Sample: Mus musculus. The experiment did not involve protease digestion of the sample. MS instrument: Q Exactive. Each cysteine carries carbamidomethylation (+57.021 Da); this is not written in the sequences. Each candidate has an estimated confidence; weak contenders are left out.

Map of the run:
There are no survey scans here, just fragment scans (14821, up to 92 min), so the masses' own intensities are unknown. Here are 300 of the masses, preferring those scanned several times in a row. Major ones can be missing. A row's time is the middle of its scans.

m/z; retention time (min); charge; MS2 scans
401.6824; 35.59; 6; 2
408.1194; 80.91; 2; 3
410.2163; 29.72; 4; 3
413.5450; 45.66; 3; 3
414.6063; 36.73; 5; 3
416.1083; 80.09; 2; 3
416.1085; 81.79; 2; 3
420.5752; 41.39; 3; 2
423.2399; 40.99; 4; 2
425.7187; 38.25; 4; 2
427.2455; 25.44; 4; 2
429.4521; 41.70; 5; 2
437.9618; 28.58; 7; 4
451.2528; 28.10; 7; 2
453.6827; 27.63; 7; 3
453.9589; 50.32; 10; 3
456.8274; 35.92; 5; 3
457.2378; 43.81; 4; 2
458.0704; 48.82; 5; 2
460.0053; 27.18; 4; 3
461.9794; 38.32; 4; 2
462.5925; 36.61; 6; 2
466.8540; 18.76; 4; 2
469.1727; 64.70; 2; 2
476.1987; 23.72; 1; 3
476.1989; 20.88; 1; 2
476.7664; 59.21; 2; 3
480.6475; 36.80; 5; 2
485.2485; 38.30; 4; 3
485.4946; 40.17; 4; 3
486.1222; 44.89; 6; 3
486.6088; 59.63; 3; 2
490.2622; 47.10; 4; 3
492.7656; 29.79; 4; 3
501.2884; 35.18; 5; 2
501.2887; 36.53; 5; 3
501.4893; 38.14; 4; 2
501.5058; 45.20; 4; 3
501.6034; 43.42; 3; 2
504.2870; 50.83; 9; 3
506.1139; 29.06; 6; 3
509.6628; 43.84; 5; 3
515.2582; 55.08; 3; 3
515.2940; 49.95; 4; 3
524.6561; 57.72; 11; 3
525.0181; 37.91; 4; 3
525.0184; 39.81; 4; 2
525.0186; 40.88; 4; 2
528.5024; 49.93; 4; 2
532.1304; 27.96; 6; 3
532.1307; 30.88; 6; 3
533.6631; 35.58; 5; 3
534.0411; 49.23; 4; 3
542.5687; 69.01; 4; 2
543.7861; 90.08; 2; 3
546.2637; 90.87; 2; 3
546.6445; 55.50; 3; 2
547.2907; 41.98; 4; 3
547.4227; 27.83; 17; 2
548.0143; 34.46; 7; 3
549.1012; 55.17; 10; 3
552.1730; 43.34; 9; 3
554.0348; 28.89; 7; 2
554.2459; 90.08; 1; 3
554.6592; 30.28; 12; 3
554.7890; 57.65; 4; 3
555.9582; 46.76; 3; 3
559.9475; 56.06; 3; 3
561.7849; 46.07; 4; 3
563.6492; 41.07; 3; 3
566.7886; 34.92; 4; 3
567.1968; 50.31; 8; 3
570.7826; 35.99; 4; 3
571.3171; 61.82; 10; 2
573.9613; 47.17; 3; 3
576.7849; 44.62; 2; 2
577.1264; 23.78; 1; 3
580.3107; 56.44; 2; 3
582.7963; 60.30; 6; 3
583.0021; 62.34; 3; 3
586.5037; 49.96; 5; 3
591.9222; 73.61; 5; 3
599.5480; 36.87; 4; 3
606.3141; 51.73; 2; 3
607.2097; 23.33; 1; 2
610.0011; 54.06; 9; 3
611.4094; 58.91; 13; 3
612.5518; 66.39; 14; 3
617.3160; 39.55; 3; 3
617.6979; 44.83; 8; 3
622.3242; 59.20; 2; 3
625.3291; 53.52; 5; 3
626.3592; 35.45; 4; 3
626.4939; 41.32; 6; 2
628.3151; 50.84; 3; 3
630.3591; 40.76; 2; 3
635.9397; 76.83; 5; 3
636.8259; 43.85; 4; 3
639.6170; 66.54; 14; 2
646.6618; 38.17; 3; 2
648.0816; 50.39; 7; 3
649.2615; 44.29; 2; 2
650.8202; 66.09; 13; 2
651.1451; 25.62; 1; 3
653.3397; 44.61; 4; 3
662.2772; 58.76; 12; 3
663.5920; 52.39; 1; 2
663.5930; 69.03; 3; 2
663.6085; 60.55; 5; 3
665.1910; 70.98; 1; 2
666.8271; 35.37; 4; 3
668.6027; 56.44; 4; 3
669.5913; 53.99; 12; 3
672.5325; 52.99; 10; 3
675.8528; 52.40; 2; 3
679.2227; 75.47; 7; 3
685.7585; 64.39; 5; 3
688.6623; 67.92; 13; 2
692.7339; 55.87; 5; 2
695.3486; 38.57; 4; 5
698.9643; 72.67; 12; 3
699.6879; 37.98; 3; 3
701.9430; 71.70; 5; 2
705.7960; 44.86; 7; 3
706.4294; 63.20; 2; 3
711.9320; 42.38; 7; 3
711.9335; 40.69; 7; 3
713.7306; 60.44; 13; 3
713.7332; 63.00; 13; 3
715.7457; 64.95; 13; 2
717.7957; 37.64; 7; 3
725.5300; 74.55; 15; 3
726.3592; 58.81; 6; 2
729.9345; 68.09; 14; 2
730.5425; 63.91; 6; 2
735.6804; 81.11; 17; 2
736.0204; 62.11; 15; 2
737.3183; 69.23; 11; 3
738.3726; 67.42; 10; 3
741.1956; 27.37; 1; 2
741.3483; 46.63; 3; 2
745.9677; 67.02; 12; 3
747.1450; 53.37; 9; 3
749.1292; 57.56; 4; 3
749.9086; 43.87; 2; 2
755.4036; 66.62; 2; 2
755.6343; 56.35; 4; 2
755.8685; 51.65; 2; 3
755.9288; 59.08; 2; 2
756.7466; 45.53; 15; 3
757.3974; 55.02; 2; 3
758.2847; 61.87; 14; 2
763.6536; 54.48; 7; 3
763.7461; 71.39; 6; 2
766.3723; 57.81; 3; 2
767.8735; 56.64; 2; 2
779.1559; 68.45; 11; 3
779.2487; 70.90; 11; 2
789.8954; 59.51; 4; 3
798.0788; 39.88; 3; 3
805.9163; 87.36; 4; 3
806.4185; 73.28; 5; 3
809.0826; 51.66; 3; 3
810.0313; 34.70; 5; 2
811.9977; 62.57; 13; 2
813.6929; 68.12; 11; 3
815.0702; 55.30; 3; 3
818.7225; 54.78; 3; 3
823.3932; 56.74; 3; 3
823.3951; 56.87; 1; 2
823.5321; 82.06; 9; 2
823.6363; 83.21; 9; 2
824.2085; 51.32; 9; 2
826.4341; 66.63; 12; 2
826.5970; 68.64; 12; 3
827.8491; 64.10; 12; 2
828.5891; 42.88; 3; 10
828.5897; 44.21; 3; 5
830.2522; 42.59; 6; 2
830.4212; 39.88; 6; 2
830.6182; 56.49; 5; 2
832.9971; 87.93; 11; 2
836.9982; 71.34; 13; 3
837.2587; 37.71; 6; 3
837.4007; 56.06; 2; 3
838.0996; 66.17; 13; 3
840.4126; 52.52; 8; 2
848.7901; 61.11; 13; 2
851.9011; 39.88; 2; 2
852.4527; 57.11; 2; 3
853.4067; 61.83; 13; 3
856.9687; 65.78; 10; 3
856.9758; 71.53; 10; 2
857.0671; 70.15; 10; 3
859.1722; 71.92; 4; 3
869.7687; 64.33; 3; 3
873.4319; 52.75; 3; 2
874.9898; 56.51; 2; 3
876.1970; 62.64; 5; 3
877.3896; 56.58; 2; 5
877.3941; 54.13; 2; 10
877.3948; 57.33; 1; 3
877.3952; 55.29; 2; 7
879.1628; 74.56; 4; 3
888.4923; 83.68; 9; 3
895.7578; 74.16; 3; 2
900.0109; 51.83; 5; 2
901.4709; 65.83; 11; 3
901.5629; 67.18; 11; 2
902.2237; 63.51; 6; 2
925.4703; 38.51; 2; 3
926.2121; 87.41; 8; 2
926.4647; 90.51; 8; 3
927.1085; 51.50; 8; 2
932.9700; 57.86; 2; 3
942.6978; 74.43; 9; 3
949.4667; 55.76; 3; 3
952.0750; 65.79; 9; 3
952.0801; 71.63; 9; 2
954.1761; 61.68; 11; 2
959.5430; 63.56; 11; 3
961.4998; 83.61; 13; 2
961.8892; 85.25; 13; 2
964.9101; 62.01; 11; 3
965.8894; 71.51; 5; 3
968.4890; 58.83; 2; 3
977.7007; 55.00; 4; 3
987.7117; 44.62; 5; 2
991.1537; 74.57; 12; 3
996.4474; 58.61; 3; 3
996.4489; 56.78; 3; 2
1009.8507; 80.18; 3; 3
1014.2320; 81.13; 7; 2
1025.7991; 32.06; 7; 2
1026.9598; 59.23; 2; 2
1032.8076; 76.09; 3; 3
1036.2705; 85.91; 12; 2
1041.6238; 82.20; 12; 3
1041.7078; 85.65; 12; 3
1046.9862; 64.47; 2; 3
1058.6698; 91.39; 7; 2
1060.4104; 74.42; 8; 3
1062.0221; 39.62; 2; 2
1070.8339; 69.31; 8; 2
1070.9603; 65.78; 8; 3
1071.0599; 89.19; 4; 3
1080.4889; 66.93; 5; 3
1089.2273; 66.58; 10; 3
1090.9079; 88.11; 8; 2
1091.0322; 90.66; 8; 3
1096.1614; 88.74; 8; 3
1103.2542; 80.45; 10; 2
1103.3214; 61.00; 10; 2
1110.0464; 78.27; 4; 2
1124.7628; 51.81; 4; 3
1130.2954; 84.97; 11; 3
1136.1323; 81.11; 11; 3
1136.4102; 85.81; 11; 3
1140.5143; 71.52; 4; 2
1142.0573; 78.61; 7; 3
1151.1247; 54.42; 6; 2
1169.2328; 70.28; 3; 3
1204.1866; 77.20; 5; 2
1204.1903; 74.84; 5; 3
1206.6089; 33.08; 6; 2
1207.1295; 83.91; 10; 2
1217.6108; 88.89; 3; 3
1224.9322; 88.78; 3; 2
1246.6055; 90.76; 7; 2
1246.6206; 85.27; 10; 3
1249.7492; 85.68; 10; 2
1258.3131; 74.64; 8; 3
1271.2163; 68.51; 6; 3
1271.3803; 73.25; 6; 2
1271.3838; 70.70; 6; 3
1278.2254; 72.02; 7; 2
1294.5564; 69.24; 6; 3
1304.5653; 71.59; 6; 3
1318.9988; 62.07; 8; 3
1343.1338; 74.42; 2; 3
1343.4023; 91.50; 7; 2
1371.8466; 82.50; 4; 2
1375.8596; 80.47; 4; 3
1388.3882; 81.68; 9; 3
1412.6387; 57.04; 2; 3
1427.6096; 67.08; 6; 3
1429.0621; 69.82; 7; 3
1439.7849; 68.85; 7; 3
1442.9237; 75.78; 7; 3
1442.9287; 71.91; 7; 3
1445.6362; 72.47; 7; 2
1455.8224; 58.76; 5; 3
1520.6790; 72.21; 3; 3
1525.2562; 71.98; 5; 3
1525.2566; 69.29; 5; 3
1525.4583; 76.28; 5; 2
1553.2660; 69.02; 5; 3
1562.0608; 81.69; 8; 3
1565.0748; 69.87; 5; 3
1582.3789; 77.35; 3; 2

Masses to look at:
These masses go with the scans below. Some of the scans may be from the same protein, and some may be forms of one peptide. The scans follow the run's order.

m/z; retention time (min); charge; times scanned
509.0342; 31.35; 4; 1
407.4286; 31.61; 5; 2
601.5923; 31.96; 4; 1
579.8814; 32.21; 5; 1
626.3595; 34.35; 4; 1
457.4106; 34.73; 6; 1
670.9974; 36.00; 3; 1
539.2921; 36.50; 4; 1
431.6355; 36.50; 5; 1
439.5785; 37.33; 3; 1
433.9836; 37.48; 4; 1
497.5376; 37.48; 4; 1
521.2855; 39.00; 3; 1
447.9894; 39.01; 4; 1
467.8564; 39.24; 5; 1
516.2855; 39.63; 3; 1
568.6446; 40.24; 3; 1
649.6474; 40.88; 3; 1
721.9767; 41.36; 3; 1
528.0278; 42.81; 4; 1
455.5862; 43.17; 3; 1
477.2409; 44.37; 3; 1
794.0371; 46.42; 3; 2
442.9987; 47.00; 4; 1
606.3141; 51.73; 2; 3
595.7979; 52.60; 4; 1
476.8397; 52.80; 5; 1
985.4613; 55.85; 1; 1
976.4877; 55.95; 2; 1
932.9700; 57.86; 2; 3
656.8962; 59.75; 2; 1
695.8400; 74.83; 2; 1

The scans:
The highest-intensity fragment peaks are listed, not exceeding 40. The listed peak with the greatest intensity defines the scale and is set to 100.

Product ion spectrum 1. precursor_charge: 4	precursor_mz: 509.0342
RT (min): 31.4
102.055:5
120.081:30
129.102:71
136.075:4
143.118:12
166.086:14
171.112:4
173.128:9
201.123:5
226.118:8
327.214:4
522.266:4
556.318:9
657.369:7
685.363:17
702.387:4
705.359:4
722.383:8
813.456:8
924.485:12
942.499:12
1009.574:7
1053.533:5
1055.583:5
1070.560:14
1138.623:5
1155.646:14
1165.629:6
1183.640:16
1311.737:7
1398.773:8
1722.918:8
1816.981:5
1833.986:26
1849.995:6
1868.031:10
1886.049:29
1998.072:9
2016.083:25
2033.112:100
Ions assigned: 102.055 imm. E | 120.081 imm. F | 143.118 a2 | 166.086 y1 | 171.112 b2 | 327.214 b3 | 522.266 y4 | 556.318 b5 | 657.369 a6 | 685.363 b6 | 705.359 y6-NH3 | 722.383 y6 | 813.456 b7 | 924.485 b8-H2O | 942.499 b8 | 1053.533 b9-NH3 | 1070.560 b9 | 1155.646 a10 | 1165.629 b10-H2O | 1183.640 b10 | 1311.737 b11 | 1398.773 b12 | 1722.918 b15-NH3 | 1868.031 b16 | 2033.112 p
Putative peptide: AVRTQEKEQIKSLNNKF
Posterior probability: 99%
From: Keratin, type II cytoskeletal 8 (Krt8, P11679) (or a close relative)

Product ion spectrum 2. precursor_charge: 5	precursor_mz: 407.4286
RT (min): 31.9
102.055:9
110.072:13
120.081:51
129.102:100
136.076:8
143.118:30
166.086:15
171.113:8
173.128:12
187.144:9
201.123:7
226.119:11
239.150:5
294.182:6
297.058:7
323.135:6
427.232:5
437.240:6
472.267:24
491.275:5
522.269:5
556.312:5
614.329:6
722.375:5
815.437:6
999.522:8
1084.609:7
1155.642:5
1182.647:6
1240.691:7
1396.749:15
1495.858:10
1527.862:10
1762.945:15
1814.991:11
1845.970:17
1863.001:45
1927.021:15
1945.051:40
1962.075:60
The same neutral mass as scan 1, at another charge. Recurring here: that scan's b2, b5, y1, y4 and y6.
Ions assigned: 102.055 imm. E | 120.081 imm. F | 143.118 a2 | 166.086 y1 | 171.113 b2 | 173.128 int SL-CO | 201.123 int SL | 294.182 y2 | 522.269 y4 | 556.312 b5 | 722.375 y6 | 1845.970 y15-NH3 | 1863.001 y15 | 1945.051 y16-NH3 | 1962.075 y16
Putative peptide: AVRTQEKEQIKSLNNKF
Posterior probability: 90%
From: Keratin, type II cytoskeletal 8 (Krt8, P11679) (or a close relative)

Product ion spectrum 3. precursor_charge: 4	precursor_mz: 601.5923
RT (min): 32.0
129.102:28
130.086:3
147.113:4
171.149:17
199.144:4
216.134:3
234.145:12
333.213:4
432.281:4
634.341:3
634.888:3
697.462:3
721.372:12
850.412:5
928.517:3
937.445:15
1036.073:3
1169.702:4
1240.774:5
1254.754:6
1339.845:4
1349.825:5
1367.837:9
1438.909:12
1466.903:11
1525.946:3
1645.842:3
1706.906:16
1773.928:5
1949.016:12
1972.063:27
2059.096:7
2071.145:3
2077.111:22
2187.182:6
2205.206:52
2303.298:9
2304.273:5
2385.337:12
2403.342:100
Ions assigned: 129.102 y1-H2O | 130.086 y1-NH3 | 147.113 y1 | 171.149 a2 | 199.144 b2 | 216.134 y2-H2O | 234.145 y2 | 333.213 y3 | 432.281 y4 | 634.341 y6 | 697.462 b6 | 721.372 y7 | 850.412 y8 | 937.445 y9 | 1036.073 b19^2+ | 1254.754 b11 | 1339.845 a12 | 1349.825 b12-H2O | 1367.837 b12 | 1438.909 a13 | 1466.903 b13 | 1949.016 y18 | 1972.063 b18 | 2059.096 y19-H2O | 2071.145 b19 | 2077.111 y19 | 2187.182 y20-H2O | 2205.206 y20 | 2304.273 y21 | 2403.342 p
Putative peptide: VVKKIETRDGKLVSESSDVVSK
Posterior probability: 99%
From: Keratin, type II cytoskeletal 8 (Krt8, P11679) (or a close relative)

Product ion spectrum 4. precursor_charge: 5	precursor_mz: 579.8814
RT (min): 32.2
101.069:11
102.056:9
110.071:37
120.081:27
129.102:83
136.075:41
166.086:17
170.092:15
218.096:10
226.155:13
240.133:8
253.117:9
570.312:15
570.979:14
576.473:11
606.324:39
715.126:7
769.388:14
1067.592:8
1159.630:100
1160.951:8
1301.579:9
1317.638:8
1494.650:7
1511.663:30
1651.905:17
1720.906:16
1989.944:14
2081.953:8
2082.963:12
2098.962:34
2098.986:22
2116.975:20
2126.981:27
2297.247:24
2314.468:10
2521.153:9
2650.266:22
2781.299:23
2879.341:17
Ions assigned: 102.056 imm. E | 110.071 imm. H | 120.081 imm. F | 136.075 imm. Y | 166.086 y1 | 218.096 a2 | 226.155 int KP | 253.117 y2 | 576.473 p-NH3^5+ | 606.324 y5 | 769.388 y6 | 1494.650 y12-NH3 | 1511.663 y12 | 1989.944 b16 | 2098.986 y17-H2O | 2116.975 y17 | 2126.981 b17 | 2650.266 y21 | 2781.299 y22
Putative peptide: NMKNYKGYEKKPYCNAHYPKQSF
Posterior probability: 90%
From: LIM and SH3 domain protein 1 (Lasp1, Q61792)

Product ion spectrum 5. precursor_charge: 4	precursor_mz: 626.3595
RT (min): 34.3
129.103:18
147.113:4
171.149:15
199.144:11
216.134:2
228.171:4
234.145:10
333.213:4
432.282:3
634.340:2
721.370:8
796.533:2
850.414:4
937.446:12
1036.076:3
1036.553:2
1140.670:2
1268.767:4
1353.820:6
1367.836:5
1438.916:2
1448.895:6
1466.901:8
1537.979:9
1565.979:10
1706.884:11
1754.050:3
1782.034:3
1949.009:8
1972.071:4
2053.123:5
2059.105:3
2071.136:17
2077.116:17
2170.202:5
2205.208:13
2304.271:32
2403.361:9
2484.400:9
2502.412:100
Compared with scan 3, this peptide measures about 99.07 Da heavier. Recurring here: scan 3's y6, y7, y8, y9, y18, y19, y20 and y21. Shifted by that mass: that scan's b6 to 796.533 (b7 here), b11 to 1353.820 (b12 here), b12 to 1466.901 (b13 here), b13 to 1565.979 (b14 here), b18 to 2071.136 (b19 here).
Ions assigned: 129.103 y1-H2O | 147.113 y1 | 171.149 a2 | 199.144 b2 | 216.134 y2-H2O | 228.171 int VK | 234.145 y2 | 333.213 y3 | 432.282 y4 | 634.340 y6 | 721.370 y7 | 796.533 b7 | 850.414 y8 | 937.446 y9 | 1036.076 b19^2+ | 1353.820 b12 | 1438.916 a13 | 1448.895 b13-H2O | 1466.901 b13 | 1537.979 a14 | 1565.979 b14 | 1706.884 y16 | 1754.050 a16 | 1782.034 b16 | 1949.009 y18 | 2053.123 b19-H2O | 2059.105 y19-H2O | 2071.136 b19 | 2077.116 y19 | 2170.202 b20 | 2205.208 y20 | 2304.271 y21 | 2403.361 y22 | 2502.412 p
Putative peptide: VVVKKIETRDGKLVSESSDVVSK
Posterior probability: 99%
From: Keratin, type II cytoskeletal 8 (Krt8, P11679) (or a close relative)

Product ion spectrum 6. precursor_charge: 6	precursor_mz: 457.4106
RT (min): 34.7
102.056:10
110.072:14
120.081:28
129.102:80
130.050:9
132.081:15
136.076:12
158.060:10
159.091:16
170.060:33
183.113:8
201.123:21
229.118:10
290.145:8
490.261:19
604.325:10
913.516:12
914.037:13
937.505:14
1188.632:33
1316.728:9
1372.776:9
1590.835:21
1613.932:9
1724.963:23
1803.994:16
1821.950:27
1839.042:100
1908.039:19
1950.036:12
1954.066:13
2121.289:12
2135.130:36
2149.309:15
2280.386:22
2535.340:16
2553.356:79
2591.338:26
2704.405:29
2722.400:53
Ions assigned: 102.056 imm. E | 120.081 imm. F | 136.076 imm. Y | 159.091 imm. W | 290.145 y2 | 490.261 b3 | 1188.632 y10 | 1316.728 y11 | 1821.950 y15 | 1950.036 y16 | 2535.340 y21-H2O | 2553.356 y21
Putative peptide: WFRDGKKVDQYKGKRDLESLRD
Posterior probability: 90%
From: Thioredoxin domain-containing protein 5 (Txndc5, Q91W90)

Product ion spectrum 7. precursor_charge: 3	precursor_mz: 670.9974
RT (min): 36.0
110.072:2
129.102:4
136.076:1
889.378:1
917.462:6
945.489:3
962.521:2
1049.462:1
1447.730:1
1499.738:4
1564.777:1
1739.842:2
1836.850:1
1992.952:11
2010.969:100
Ions assigned: 136.076 imm. Y | 889.378 b8-H2O | 945.489 y8-NH3 | 962.521 y8 | 1049.462 b10 | 1447.730 y14 | 1739.842 y16 | 1836.850 b17 | 2010.969 p
Putative peptide: RDYEQAGSAAPSVFSRNR
Posterior probability: 60%
From: Musculoskeletal embryonic nuclear protein 1 (Mustn1, Q99JI1), if the peptide is right

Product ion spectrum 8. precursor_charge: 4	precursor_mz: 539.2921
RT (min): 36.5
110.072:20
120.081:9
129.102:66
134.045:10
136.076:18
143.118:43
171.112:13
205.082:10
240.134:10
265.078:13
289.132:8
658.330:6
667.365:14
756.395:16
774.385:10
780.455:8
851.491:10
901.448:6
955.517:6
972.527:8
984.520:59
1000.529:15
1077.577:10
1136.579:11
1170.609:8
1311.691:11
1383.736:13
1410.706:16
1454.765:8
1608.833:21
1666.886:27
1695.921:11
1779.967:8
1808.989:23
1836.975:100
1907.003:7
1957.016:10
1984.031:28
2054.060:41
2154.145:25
Ions assigned: 110.072 imm. H | 134.045 y1 | 136.076 imm. Y | 143.118 a2 | 171.112 b2 | 205.082 y2 | 289.132 int CK | 658.330 b7 | 667.365 int PLYRH | 774.385 y6 | 984.520 y8 | 1077.577 p^2+ | 1170.609 b12 | 1695.921 y16 | 1808.989 a17 | 1836.975 b17 | 1984.031 y18 | 2154.145 p
Putative peptide: AVCKAGAVEKGVPLYRHIAD
Posterior probability: 90%
From: Alpha-enolase (Eno1, P17182)

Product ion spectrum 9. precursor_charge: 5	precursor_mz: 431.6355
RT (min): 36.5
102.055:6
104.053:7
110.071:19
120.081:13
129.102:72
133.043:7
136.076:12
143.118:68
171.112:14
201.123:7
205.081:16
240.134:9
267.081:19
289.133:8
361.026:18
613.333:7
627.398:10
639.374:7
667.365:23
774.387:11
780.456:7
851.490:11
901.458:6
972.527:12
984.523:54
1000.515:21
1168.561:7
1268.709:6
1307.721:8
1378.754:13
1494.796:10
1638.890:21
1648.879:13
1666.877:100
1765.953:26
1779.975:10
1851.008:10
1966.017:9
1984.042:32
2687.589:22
Same neutral mass as scan 8, in a different charge state and at about the same time. Recurring here: scan 8's b2, y2, y6, y8 and y18.
Ions assigned: 102.055 imm. E | 110.071 imm. H | 133.043 imm. C(cam) | 136.076 imm. Y | 143.118 a2 | 171.112 b2 | 205.081 y2 | 667.365 int PLYRH | 774.387 y6 | 984.523 y8 | 1268.709 y11 | 1966.017 y18-H2O | 1984.042 y18
Putative peptide: AVCKAGAVEKGVPLYRHIAD
Posterior probability: 90%
From: Alpha-enolase (Eno1, P17182)

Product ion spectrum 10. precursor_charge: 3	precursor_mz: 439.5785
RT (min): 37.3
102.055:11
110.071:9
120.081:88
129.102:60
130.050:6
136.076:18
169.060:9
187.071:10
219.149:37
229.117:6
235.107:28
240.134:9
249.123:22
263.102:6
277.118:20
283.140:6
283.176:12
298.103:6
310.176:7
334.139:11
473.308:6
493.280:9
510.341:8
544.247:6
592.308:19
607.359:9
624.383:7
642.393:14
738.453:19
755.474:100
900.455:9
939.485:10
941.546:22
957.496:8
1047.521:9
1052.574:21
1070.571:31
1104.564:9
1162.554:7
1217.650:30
Ions assigned: 102.055 imm. E | 120.081 imm. F | 169.060 int EG-H2O | 187.071 int EG | 219.149 a2 | 229.117 y2-NH3 | 249.123 int FE-CO | 277.118 int FE | 283.176 int PGK | 334.139 int FEG | 473.308 y4 | 510.341 int PGKKV | 544.247 b5-H2O | 624.383 int PGKKVN | 738.453 y7-NH3 | 755.474 y7 | 941.546 y9 | 1052.574 y10-H2O | 1070.571 y10 | 1217.650 y11
Putative peptide: VFEGEPGKKVNL
Posterior probability: 90%
From: Peroxiredoxin-5, mitochondrial (Prdx5, P99029)

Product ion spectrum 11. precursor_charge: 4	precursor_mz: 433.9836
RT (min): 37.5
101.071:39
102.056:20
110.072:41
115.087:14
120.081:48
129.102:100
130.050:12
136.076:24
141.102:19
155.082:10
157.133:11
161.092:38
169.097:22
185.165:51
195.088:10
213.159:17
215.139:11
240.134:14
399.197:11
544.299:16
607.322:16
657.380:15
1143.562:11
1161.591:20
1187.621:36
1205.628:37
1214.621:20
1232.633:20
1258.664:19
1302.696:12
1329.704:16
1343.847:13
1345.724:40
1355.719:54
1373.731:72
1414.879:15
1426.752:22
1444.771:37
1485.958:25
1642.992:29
Ions assigned: 101.071 imm. Q | 110.072 imm. H | 120.081 imm. F | 141.102 int PA-CO | 161.092 y2 | 169.097 int PA | 185.165 a2 | 195.088 int GH | 213.159 b2 | 240.134 int PAA | 544.299 b5 | 657.380 b6 | 1187.621 b11-H2O | 1302.696 b12 | 1355.719 b13-H2O | 1373.731 b13 | 1426.752 b14-H2O | 1444.771 b14
Putative peptide: VLGHHLGKDFTPAAQAA
Posterior probability: 99%
From: Beta-globin (Hbb-bs, A8DUK4) (or a close relative)

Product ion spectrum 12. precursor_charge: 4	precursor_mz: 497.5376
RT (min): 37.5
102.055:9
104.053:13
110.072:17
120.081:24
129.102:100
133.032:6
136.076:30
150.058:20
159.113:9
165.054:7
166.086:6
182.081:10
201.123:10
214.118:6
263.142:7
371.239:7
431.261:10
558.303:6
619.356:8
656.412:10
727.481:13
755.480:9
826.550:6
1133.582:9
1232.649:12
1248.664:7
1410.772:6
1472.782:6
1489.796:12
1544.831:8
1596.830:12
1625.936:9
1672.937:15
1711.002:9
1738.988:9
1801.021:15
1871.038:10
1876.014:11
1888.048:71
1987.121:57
Ions assigned: 102.055 imm. E | 104.053 imm. M | 150.058 y1 | 159.113 a2 | 263.142 y2 | 619.356 y5 | 656.412 b6 | 727.481 a7 | 755.480 b7 | 1133.582 y9 | 1232.649 y10 | 1544.831 y13 | 1672.937 y14 | 1801.021 y15 | 1871.038 y16-NH3 | 1888.048 y16 | 1987.121 p
Putative peptide: VSKKVNVVEQEKIDKLM
Posterior probability: 99%
From: Alpha-enolase (Eno1, P17182)

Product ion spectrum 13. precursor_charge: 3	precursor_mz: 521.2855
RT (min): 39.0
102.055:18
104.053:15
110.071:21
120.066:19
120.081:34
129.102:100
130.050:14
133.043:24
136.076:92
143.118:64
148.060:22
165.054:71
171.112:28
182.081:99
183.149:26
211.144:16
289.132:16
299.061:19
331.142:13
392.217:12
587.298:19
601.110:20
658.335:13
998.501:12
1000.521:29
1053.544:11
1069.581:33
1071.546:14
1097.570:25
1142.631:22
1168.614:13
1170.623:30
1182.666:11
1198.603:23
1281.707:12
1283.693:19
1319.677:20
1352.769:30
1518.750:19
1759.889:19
Relative to scan 8, the neutral mass is about 592.30 Da lighter. The peaks in common include that scan's b2, b7 and b12. Shifted by that mass: scan 8's y6 to 182.081 (y1 here), y8 to 392.217 (y3 here).
Ions assigned: 102.055 imm. E | 133.043 imm. C(cam) | 136.076 imm. Y | 143.118 a2 | 171.112 b2 | 182.081 y1 | 331.142 b3 | 392.217 y3 | 587.298 b6 | 658.335 b7 | 1053.544 b11-H2O | 1071.546 b11 | 1142.631 a12 | 1170.623 b12
Putative peptide: AVCKAGAVEKGVPLY
Posterior probability: 99%
From: Alpha-enolase (Eno1, P17182)

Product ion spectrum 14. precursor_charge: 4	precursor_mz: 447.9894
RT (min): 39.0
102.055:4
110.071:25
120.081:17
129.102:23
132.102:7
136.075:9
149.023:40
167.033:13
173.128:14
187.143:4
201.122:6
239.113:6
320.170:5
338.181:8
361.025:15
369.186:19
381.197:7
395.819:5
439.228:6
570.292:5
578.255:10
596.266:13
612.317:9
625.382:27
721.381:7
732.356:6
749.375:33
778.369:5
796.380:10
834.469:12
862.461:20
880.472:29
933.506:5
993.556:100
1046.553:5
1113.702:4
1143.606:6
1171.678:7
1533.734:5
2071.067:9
Ions assigned: 102.055 imm. E | 110.071 imm. H | 132.102 y1 | 173.128 a2 | 201.122 b2 | 320.170 b3-H2O | 338.181 b3 | 369.186 int DPR | 381.197 int SRH | 439.228 b4 | 612.317 int PRDSR | 625.382 y5 | 749.375 int PRDSRH | 778.369 b7-H2O | 796.380 b7 | 993.556 y8
Putative peptide: SIHTLEDPRDSRHLL
Posterior probability: 90%
From: Potassium-transporting ATPase alpha chain 1 (Atp4a, Q64436)

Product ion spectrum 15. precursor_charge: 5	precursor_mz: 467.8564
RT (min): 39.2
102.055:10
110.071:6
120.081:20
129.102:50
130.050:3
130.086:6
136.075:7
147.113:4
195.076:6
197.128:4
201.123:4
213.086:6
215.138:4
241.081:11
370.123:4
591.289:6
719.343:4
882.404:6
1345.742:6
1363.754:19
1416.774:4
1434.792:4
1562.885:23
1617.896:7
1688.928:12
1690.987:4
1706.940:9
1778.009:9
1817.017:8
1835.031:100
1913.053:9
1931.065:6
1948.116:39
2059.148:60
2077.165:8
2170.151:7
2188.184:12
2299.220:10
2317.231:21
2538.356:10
Ions assigned: 102.055 a1 | 120.081 imm. F | 129.102 y1-H2O | 130.086 y1-NH3 | 147.113 y1 | 201.123 y2-NH3 | 241.081 b2-H2O | 370.123 b3-H2O | 1345.742 y12-H2O | 1363.754 y12 | 1562.885 y14 | 1690.987 y15 | 1778.009 y16 | 1817.017 y17-H2O | 1835.031 y17 | 1948.116 y18 | 2059.148 y19-H2O | 2077.165 y19 | 2188.184 y20-H2O
Putative peptide: EEELGSKAKFAGRSFRNPLAK
Posterior probability: 90%
From: Alpha-enolase (Eno1, P17182)

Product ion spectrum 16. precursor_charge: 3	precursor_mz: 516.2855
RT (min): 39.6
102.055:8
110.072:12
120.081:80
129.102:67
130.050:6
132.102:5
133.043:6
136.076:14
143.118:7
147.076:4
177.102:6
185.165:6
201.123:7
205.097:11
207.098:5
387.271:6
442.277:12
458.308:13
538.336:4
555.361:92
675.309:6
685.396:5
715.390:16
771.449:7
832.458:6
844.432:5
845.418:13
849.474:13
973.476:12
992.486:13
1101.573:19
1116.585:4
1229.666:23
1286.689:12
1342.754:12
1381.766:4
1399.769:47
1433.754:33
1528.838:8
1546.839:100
Ions assigned: 102.055 imm. E | 120.081 imm. F | 132.102 y1 | 133.043 imm. C(cam) | 177.102 a2 | 205.097 b2 | 387.271 y3 | 458.308 y4 | 538.336 y5-NH3 | 555.361 y5 | 685.396 b6-H2O | 715.390 y6 | 832.458 b7 | 844.432 y7 | 973.476 y8 | 992.486 b8 | 1101.573 y9 | 1229.666 y10 | 1342.754 y11 | 1381.766 y12-H2O | 1399.769 y12 | 1546.839 p
Putative peptide: FGLKKEECPAVRL
Posterior probability: 99%
From: Protein disulfide-isomerase (P4hb, P09103)

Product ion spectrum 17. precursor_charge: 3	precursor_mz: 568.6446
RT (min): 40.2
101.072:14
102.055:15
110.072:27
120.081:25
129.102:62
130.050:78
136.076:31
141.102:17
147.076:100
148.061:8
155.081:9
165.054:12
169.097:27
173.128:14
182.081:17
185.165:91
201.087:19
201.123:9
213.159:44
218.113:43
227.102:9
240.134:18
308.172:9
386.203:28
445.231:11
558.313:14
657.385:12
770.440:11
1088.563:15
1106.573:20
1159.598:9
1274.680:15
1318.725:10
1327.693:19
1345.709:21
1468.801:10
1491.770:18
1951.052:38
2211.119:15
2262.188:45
Ions assigned: 101.072 imm. Q | 110.072 imm. H | 120.081 imm. F | 130.050 y1-NH3 | 141.102 int PA-CO | 147.076 y1 | 169.097 int PA | 185.165 a2 | 201.087 y2-NH3 | 213.159 b2 | 218.113 y2 | 240.134 int PAA | 308.172 int LGH | 386.203 y4 | 445.231 int LGHH | 657.385 b6 | 1318.725 b12 | 1468.801 b14-H2O | 1491.770 y14
Putative peptide: IVLGHHLGKDFTPAAQ
Posterior probability: 90%
From: Beta-globin (Hbb-bs, A8DUK4) (or a close relative)

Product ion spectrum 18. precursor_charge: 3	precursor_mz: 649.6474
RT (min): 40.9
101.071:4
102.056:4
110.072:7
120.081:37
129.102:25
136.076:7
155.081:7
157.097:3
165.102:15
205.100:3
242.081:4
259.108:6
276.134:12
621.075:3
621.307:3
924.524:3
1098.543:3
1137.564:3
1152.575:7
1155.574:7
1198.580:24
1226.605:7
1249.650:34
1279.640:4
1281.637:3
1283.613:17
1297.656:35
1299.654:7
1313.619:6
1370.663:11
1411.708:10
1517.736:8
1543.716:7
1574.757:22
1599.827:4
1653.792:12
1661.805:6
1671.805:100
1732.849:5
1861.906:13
Ions assigned: 101.071 imm. Q | 120.081 imm. F | 129.102 y1-H2O | 155.081 int PG | 259.108 b2-NH3 | 276.134 b2 | 1098.543 y10 | 1137.564 y11-H2O | 1155.574 y11 | 1226.605 y12 | 1313.619 y13 | 1370.663 y14 | 1517.736 y15 | 1574.757 y16 | 1653.792 y17-H2O | 1671.805 y17
Putative peptide: FQPGFGSAGGSNTFSRTTK
Posterior probability: 90%
From: Keratin, type II cytoskeletal 8 (Krt8, P11679) (or a close relative)

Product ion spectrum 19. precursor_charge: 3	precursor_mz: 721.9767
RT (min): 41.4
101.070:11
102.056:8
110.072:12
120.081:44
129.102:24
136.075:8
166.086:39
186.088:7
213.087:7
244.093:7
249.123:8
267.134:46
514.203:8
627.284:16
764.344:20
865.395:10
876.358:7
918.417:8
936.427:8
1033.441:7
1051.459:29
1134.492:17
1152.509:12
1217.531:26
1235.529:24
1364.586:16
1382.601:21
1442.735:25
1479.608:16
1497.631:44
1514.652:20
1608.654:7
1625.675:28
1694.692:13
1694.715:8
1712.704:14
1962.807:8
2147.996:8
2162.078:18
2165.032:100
Ions assigned: 101.070 imm. Q | 102.056 imm. E | 110.072 imm. H | 120.081 imm. F | 166.086 y1 | 186.088 int GQ | 244.093 int DQ | 249.123 y2-H2O | 267.134 y2 | 514.203 b4 | 627.284 b5 | 764.344 b6 | 865.395 b7 | 876.358 b16-H2O^2+ | 918.417 b8-H2O | 936.427 b8 | 1033.441 b9-H2O | 1051.459 b9 | 1134.492 b10-H2O | 1152.509 b10 | 1235.529 b11-H2O | 1364.586 b12-H2O | 1382.601 b12 | 1479.608 b13-H2O | 1497.631 b13 | 1608.654 b14-NH3 | 1625.675 b14 | 1694.715 b15-H2O | 1712.704 b15
Putative peptide: FDNHIHTADTTEDQSGQTF
Posterior probability: 99%
From: Potassium-transporting ATPase alpha chain 1 (Atp4a, Q64436)

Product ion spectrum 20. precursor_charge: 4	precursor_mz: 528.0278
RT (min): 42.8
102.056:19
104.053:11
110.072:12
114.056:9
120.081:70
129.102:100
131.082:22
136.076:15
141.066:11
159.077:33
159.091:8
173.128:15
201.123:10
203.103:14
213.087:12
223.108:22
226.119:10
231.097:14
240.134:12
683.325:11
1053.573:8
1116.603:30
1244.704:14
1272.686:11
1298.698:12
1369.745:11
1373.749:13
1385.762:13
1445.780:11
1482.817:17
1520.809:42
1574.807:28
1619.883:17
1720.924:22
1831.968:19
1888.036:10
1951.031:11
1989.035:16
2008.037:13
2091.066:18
Ions assigned: 102.056 imm. E | 120.081 imm. F | 131.082 a2 | 141.066 b2-H2O | 159.077 b2 | 173.128 int TV-CO | 201.123 int TV | 203.103 int TE-CO | 213.087 int TE-H2O | 223.108 y2 | 226.119 int GPA | 231.097 int TE | 1116.603 y11 | 1244.704 y12 | 1373.749 y13 | 1520.809 y14 | 1619.883 y15 | 1720.924 y16 | 1831.968 y17-H2O | 1951.031 y18 | 2008.037 y19
Putative peptide: TGTETVFEKPKEGPAKSVFG
Posterior probability: 90%
From: Musculoskeletal embryonic nuclear protein 1 (Mustn1, Q99JI1)

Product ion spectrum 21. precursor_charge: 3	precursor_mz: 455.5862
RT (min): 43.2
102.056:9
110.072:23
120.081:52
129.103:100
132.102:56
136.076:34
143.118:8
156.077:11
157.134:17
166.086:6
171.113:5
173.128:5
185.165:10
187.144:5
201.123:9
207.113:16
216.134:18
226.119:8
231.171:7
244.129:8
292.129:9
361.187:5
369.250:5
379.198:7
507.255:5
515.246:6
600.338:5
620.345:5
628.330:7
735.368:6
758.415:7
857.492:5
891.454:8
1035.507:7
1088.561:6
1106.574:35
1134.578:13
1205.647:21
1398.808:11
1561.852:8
Ions assigned: 132.102 y1 | 136.076 imm. Y | 216.134 b2 | 231.171 y2 | 361.187 b3-H2O | 369.250 y4-H2O | 379.198 b3 | 507.255 b4 | 620.345 b5 | 735.368 b6 | 1035.507 b9 | 1134.578 b10
Putative peptide: SKYQLDKDGVVL
Posterior probability: 99%
From: Protein disulfide-isomerase (P4hb, P09103)

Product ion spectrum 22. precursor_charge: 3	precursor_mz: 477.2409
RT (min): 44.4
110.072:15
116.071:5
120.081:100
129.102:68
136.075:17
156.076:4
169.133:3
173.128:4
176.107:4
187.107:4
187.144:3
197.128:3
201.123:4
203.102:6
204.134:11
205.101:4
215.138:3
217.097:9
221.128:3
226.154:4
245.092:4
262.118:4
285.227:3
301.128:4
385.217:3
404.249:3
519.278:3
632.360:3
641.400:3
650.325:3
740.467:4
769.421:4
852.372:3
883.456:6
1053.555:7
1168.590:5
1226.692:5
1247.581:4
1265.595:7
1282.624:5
Ions assigned: 110.072 imm. H | 120.081 imm. F | 173.128 int SL-CO | 187.107 y2-NH3 | 201.123 int SL | 204.134 y2 | 245.092 b2-NH3 | 262.118 b2 | 385.217 y7^2+ | 404.249 y4 | 519.278 y5 | 632.360 y6 | 769.421 y7 | 883.456 y8 | 1053.555 y10 | 1168.590 y11 | 1265.595 y12-NH3 | 1282.624 y12
Putative peptide: FNDGLNHLDSLKG
Posterior probability: 99%
From: Beta-globin (Hbb-bs, A8DUK4)

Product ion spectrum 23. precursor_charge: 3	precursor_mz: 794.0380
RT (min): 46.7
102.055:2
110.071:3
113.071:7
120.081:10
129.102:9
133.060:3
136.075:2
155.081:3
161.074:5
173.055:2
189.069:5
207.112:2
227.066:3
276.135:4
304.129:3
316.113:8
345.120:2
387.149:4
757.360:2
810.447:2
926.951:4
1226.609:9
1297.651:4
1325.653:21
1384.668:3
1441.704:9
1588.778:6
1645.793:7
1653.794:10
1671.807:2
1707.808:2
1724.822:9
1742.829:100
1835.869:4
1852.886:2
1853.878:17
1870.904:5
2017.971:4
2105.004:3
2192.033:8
Ions assigned: 120.081 imm. F | 155.081 int PG | 161.074 a2 | 189.069 b2 | 276.135 int FQ | 345.120 b4-H2O | 810.447 y7 | 926.951 y19-H2O^2+ | 1226.609 y12 | 1297.651 y13 | 1441.704 y15 | 1588.778 y16 | 1645.793 y17 | 1724.822 y18-H2O | 1852.886 y19-H2O | 1853.878 y19-NH3 | 1870.904 y19 | 2017.971 y20 | 2105.004 y21 | 2192.033 y22
Putative peptide: GMSSFQPGFGSAGGSNTFSRTTKA
Posterior probability: 99%
From: Keratin, type II cytoskeletal 8 (Krt8, P11679) (or a close relative)

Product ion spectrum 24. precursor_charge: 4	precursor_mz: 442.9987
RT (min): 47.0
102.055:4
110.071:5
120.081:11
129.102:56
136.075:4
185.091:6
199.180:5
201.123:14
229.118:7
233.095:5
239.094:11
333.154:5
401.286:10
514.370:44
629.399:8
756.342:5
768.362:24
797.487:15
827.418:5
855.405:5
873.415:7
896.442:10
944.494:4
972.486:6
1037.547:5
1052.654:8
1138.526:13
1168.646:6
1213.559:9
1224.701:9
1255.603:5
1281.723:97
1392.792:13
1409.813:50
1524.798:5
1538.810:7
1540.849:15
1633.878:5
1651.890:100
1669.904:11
Ions assigned: 102.055 imm. E | 201.123 a2 | 229.118 b2 | 401.286 y3 | 514.370 y4 | 629.399 y5 | 797.487 y7 | 855.405 b8-H2O | 873.415 b8 | 944.494 a9 | 972.486 b9 | 1052.654 y9 | 1224.701 y11 | 1255.603 b12 | 1281.723 y12 | 1392.792 y13-NH3 | 1409.813 y13 | 1524.798 b14 | 1540.849 y14 | 1651.890 y15-H2O | 1669.904 y15
Putative peptide: VEMKGGDRVPADIRIL
Posterior probability: 99%
From: Potassium-transporting ATPase alpha chain 1 (Atp4a, Q64436)

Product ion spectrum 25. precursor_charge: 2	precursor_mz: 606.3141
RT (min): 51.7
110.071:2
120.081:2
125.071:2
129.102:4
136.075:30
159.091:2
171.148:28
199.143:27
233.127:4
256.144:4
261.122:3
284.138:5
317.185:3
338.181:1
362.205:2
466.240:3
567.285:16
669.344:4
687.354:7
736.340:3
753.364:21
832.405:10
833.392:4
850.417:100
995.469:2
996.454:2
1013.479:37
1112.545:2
Ions assigned: 136.075 imm. Y | 159.091 imm. W | 171.148 a2 | 199.143 b2 | 233.127 int YP-CO | 256.144 int PW-CO | 261.122 int YP | 284.138 int PW | 338.181 y2 | 362.205 b3 | 466.240 y3 | 567.285 y4 | 669.344 int PWTQR | 736.340 y5-NH3 | 753.364 y5 | 832.405 y6-H2O | 833.392 y6-NH3 | 850.417 y6 | 995.469 y7-H2O | 996.454 y7-NH3 | 1013.479 y7 | 1112.545 y8
Putative peptide: VVYPWTQRY
Posterior probability: 99%
From: Beta-globin (Hbb-bs, A8DUK4) (or a close relative)

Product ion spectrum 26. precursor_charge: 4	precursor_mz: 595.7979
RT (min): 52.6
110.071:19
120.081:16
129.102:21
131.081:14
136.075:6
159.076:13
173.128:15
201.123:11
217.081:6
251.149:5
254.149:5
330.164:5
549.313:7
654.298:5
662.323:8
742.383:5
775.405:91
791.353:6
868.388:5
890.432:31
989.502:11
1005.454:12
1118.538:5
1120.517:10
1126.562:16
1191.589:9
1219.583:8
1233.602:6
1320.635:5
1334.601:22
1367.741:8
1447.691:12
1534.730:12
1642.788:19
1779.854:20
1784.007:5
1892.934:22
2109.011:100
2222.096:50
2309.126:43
Ions assigned: 110.071 imm. H | 120.081 imm. F | 131.081 a2 | 159.076 b2 | 173.128 int SL-CO | 201.123 int SL | 217.081 int SE | 251.149 int LH | 254.149 b3-H2O | 330.164 int LSE | 549.313 y4 | 775.405 y6 | 890.432 y7 | 989.502 y8 | 1126.562 y9 | 1367.741 y11 | 1642.788 y13 | 1779.854 y14 | 1892.934 y15 | 2109.011 y17 | 2222.096 y18 | 2309.126 y19
Putative peptide: ASLSELHCDKLHVDPENFRL
Posterior probability: 99%
From: Beta-globin (Hbb-bs, A8DUK4) (or a close relative)

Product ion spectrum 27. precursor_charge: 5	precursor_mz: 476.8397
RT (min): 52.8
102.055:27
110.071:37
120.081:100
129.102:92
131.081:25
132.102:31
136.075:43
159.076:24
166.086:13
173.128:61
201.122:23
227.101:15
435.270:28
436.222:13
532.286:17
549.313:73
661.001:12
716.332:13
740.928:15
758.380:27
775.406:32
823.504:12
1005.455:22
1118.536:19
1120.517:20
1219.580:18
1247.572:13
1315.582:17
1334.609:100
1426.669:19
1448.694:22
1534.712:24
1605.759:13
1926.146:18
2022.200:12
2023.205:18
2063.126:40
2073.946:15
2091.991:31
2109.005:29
Same neutral mass as scan 26, at another charge and at about the same time. Recurring here: scan 26's b2, y4, y6 and y17.
Ions assigned: 102.055 imm. E | 110.071 imm. H | 120.081 imm. F | 131.081 a2 | 132.102 y1 | 159.076 b2 | 435.270 y3 | 532.286 y4-NH3 | 549.313 y4 | 758.380 y6-NH3 | 775.406 y6 | 1605.759 b14 | 2091.991 y17-NH3 | 2109.005 y17
Putative peptide: ASLSELHCDKLHVDPENFRL
Posterior probability: 90%
From: Beta-globin (Hbb-bs, A8DUK4) (or a close relative)

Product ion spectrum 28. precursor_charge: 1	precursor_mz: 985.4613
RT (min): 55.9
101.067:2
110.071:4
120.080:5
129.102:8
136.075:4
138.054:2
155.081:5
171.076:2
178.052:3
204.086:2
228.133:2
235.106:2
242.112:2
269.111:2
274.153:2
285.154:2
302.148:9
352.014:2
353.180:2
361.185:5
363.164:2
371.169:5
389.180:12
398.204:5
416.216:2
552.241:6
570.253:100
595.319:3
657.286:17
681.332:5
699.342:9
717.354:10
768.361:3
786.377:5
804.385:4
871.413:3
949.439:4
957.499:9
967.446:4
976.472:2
Ions assigned: 120.080 imm. F | 136.075 imm. Y | 155.081 int PG | 228.133 b3 | 235.106 int FS | 242.112 int SPG | 269.111 y2 | 302.148 int PGF | 389.180 int SPGF | 398.204 b5-H2O | 416.216 b5 | 552.241 y5-H2O | 570.253 y5 | 657.286 y6 | 699.342 b8-H2O | 717.354 b8 | 786.377 b9-H2O | 804.385 b9 | 871.413 y8 | 967.446 p-H2O
Putative peptide: GGLTSPGFSY
Posterior probability: 99%
From: Keratin, type II cytoskeletal 8 (Krt8, P11679) (or a close relative)

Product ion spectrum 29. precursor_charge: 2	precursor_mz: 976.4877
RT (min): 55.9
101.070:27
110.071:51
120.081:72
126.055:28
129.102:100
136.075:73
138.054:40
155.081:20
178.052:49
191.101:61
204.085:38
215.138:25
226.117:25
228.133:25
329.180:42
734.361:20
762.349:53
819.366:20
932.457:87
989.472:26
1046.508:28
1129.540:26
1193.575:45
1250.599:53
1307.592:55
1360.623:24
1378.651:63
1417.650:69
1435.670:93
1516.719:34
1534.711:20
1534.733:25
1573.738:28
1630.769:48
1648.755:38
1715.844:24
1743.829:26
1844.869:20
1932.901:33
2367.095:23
Ions assigned: 120.081 imm. F | 191.101 y2 | 215.138 int IT | 228.133 int GLG | 329.180 int GGIT | 734.361 a8 | 762.349 b8 | 819.366 b9 | 932.457 b10 | 989.472 b11 | 1046.508 b12 | 1193.575 b13 | 1250.599 b14 | 1307.592 b15 | 1360.623 b16-H2O | 1378.651 b16 | 1417.650 b17-H2O | 1435.670 b17 | 1516.719 b18-H2O | 1534.733 b18 | 1573.738 b19-H2O | 1630.769 b20-H2O | 1648.755 b20 | 1743.829 b21-H2O | 1844.869 b22-H2O
Putative peptide: RGSM[+15.9949]GTGVGLGGFGGAGVGGITA
Posterior probability: 99%
From: Keratin, type II cytoskeletal 8 (Krt8, P11679) (or a close relative)

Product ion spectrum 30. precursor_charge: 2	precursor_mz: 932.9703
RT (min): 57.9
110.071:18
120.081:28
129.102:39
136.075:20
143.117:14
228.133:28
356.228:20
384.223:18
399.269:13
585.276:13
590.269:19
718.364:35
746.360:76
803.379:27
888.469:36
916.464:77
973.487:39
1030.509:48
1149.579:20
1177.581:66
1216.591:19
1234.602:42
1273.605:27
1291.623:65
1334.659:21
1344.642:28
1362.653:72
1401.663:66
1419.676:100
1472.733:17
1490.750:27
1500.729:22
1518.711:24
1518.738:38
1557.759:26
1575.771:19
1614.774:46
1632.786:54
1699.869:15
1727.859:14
Ions assigned: 120.081 imm. F | 228.133 int GLG | 590.269 b6 | 718.364 a8 | 746.360 b8 | 803.379 b9 | 888.469 a10 | 916.464 b10 | 973.487 b11 | 1030.509 b12 | 1149.579 a13 | 1177.581 b13 | 1216.591 b14-H2O | 1234.602 b14 | 1273.605 b15-H2O | 1291.623 b15 | 1334.659 a16 | 1344.642 b16-H2O | 1362.653 b16 | 1401.663 b17-H2O | 1419.676 b17 | 1490.750 a18 | 1500.729 b18-H2O | 1518.738 b18 | 1557.759 b19-H2O | 1575.771 b19 | 1614.774 b20-H2O | 1632.786 b20 | 1727.859 b21-H2O
Putative peptide: RGSMGTGVGLGGFGGAGVGGIT
Posterior probability: 99%
From: Keratin, type II cytoskeletal 8 (Krt8, P11679) (or a close relative)

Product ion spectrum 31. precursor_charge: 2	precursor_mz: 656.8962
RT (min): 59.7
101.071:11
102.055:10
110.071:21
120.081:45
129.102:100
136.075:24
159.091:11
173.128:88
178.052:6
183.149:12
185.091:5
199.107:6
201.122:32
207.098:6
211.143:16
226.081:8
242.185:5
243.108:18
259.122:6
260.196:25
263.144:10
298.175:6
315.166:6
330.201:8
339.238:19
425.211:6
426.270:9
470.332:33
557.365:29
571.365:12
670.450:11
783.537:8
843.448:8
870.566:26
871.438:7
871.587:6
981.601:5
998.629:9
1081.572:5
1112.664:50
Ions assigned: 101.071 imm. Q | 173.128 a2 | 183.149 int PL-CO | 185.091 int SP | 201.122 b2 | 211.143 int PL | 242.185 y2-H2O | 243.108 int NQ | 260.196 y2 | 298.175 int LSP | 315.166 b3 | 339.238 int PLK | 425.211 b4-H2O | 426.270 int SPLK | 470.332 y4 | 557.365 y5 | 670.450 y6 | 783.537 y7 | 843.448 b8 | 870.566 y8 | 981.601 y9-NH3 | 998.629 y9 | 1112.664 y10
Putative peptide: TVNQSLLSPLKL
Posterior probability: 99%
From: Keratin, type II cytoskeletal 8 (Krt8, P11679) (or a close relative)

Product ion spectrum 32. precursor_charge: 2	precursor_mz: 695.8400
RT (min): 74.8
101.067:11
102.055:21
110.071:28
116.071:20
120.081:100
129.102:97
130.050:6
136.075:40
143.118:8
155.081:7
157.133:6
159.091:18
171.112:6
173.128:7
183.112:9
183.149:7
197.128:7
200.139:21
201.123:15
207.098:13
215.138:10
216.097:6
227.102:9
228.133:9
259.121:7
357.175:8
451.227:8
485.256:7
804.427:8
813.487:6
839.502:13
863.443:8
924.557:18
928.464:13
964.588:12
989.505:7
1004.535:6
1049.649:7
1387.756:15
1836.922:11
Ions assigned: -
Putative peptide: not identified

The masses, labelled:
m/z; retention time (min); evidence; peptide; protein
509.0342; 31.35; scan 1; AVRTQEKEQIKSLNNKF; Krt8 (or a close relative)
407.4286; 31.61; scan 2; AVRTQEKEQIKSLNNKF; Krt8 (or a close relative)
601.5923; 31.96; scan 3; VVKKIETRDGKLVSESSDVVSK; Krt8 (or a close relative)
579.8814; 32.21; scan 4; NMKNYKGYEKKPYCNAHYPKQSF; Lasp1
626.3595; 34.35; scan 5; VVVKKIETRDGKLVSESSDVVSK; Krt8 (or a close relative)
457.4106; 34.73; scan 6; WFRDGKKVDQYKGKRDLESLRD; Txndc5
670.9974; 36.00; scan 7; RDYEQAGSAAPSVFSRNR (uncertain); Mustn1, if the peptide is right
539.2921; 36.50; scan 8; AVCKAGAVEKGVPLYRHIAD; Eno1
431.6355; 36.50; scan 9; AVCKAGAVEKGVPLYRHIAD; Eno1
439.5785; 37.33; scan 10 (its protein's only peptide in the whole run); VFEGEPGKKVNL; Prdx5 (rests on one peptide)
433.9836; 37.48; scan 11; VLGHHLGKDFTPAAQAA; Hbb-bs (or a close relative)
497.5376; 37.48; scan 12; VSKKVNVVEQEKIDKLM; Eno1
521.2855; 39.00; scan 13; AVCKAGAVEKGVPLY; Eno1
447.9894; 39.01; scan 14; SIHTLEDPRDSRHLL; Atp4a
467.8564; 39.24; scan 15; EEELGSKAKFAGRSFRNPLAK; Eno1
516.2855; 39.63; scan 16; FGLKKEECPAVRL; P4hb
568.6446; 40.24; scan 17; IVLGHHLGKDFTPAAQ; Hbb-bs (or a close relative)
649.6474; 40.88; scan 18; FQPGFGSAGGSNTFSRTTK; Krt8 (or a close relative)
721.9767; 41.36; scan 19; FDNHIHTADTTEDQSGQTF; Atp4a
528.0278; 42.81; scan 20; TGTETVFEKPKEGPAKSVFG; Mustn1
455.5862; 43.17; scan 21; SKYQLDKDGVVL; P4hb
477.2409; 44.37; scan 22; FNDGLNHLDSLKG; Hbb-bs
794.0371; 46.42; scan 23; GMSSFQPGFGSAGGSNTFSRTTKA; Krt8 (or a close relative)
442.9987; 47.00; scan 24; VEMKGGDRVPADIRIL; Atp4a
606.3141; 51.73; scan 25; VVYPWTQRY; Hbb-bs (or a close relative)
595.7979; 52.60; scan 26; ASLSELHCDKLHVDPENFRL; Hbb-bs (or a close relative)
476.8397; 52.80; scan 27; ASLSELHCDKLHVDPENFRL; Hbb-bs (or a close relative)
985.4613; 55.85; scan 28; GGLTSPGFSY; Krt8 (or a close relative)
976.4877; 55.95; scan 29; RGSM[+15.9949]GTGVGLGGFGGAGVGGITA; Krt8 (or a close relative)
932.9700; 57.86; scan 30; RGSMGTGVGLGGFGGAGVGGIT; Krt8 (or a close relative)
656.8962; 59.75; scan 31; TVNQSLLSPLKL; Krt8 (or a close relative)
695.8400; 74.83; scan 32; unknown; -

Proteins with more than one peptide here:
- Scans 1, 2, 3, 5, 18, 23, 28, 29, 30 and 31: 9 peptides of Keratin, type II cytoskeletal 8 (Krt8, P11679). These scans cover residues 49-71, 73-84, 92-108 and 434-490 of its 490 residues.
- Scans 8, 9, 12, 13 and 15: 4 peptides of Alpha-enolase (Eno1, P17182). These scans cover residues 78-94, 117-136 and 414-434 of its 434 residues.
- Scans 11, 17, 22, 25, 26 and 27: 5 peptides of Beta-globin (Hbb-bs, A8DUK4). These scans cover residues 34-42, 72-84, 87-106 and 113-130 of its 147 residues. 4 of the peptides could also come from a close relative.
- Scans 14, 19 and 24: 3 peptides of Potassium-transporting ATPase alpha chain 1 (Atp4a, Q64436). These scans cover residues 201-216, 403-421 and 501-515 of its 1034 residues.
- Scans 16 and 21: 2 peptides of Protein disulfide-isomerase (P4hb, P09103). These scans cover residues 196-207 and 307-319 of its 509 residues.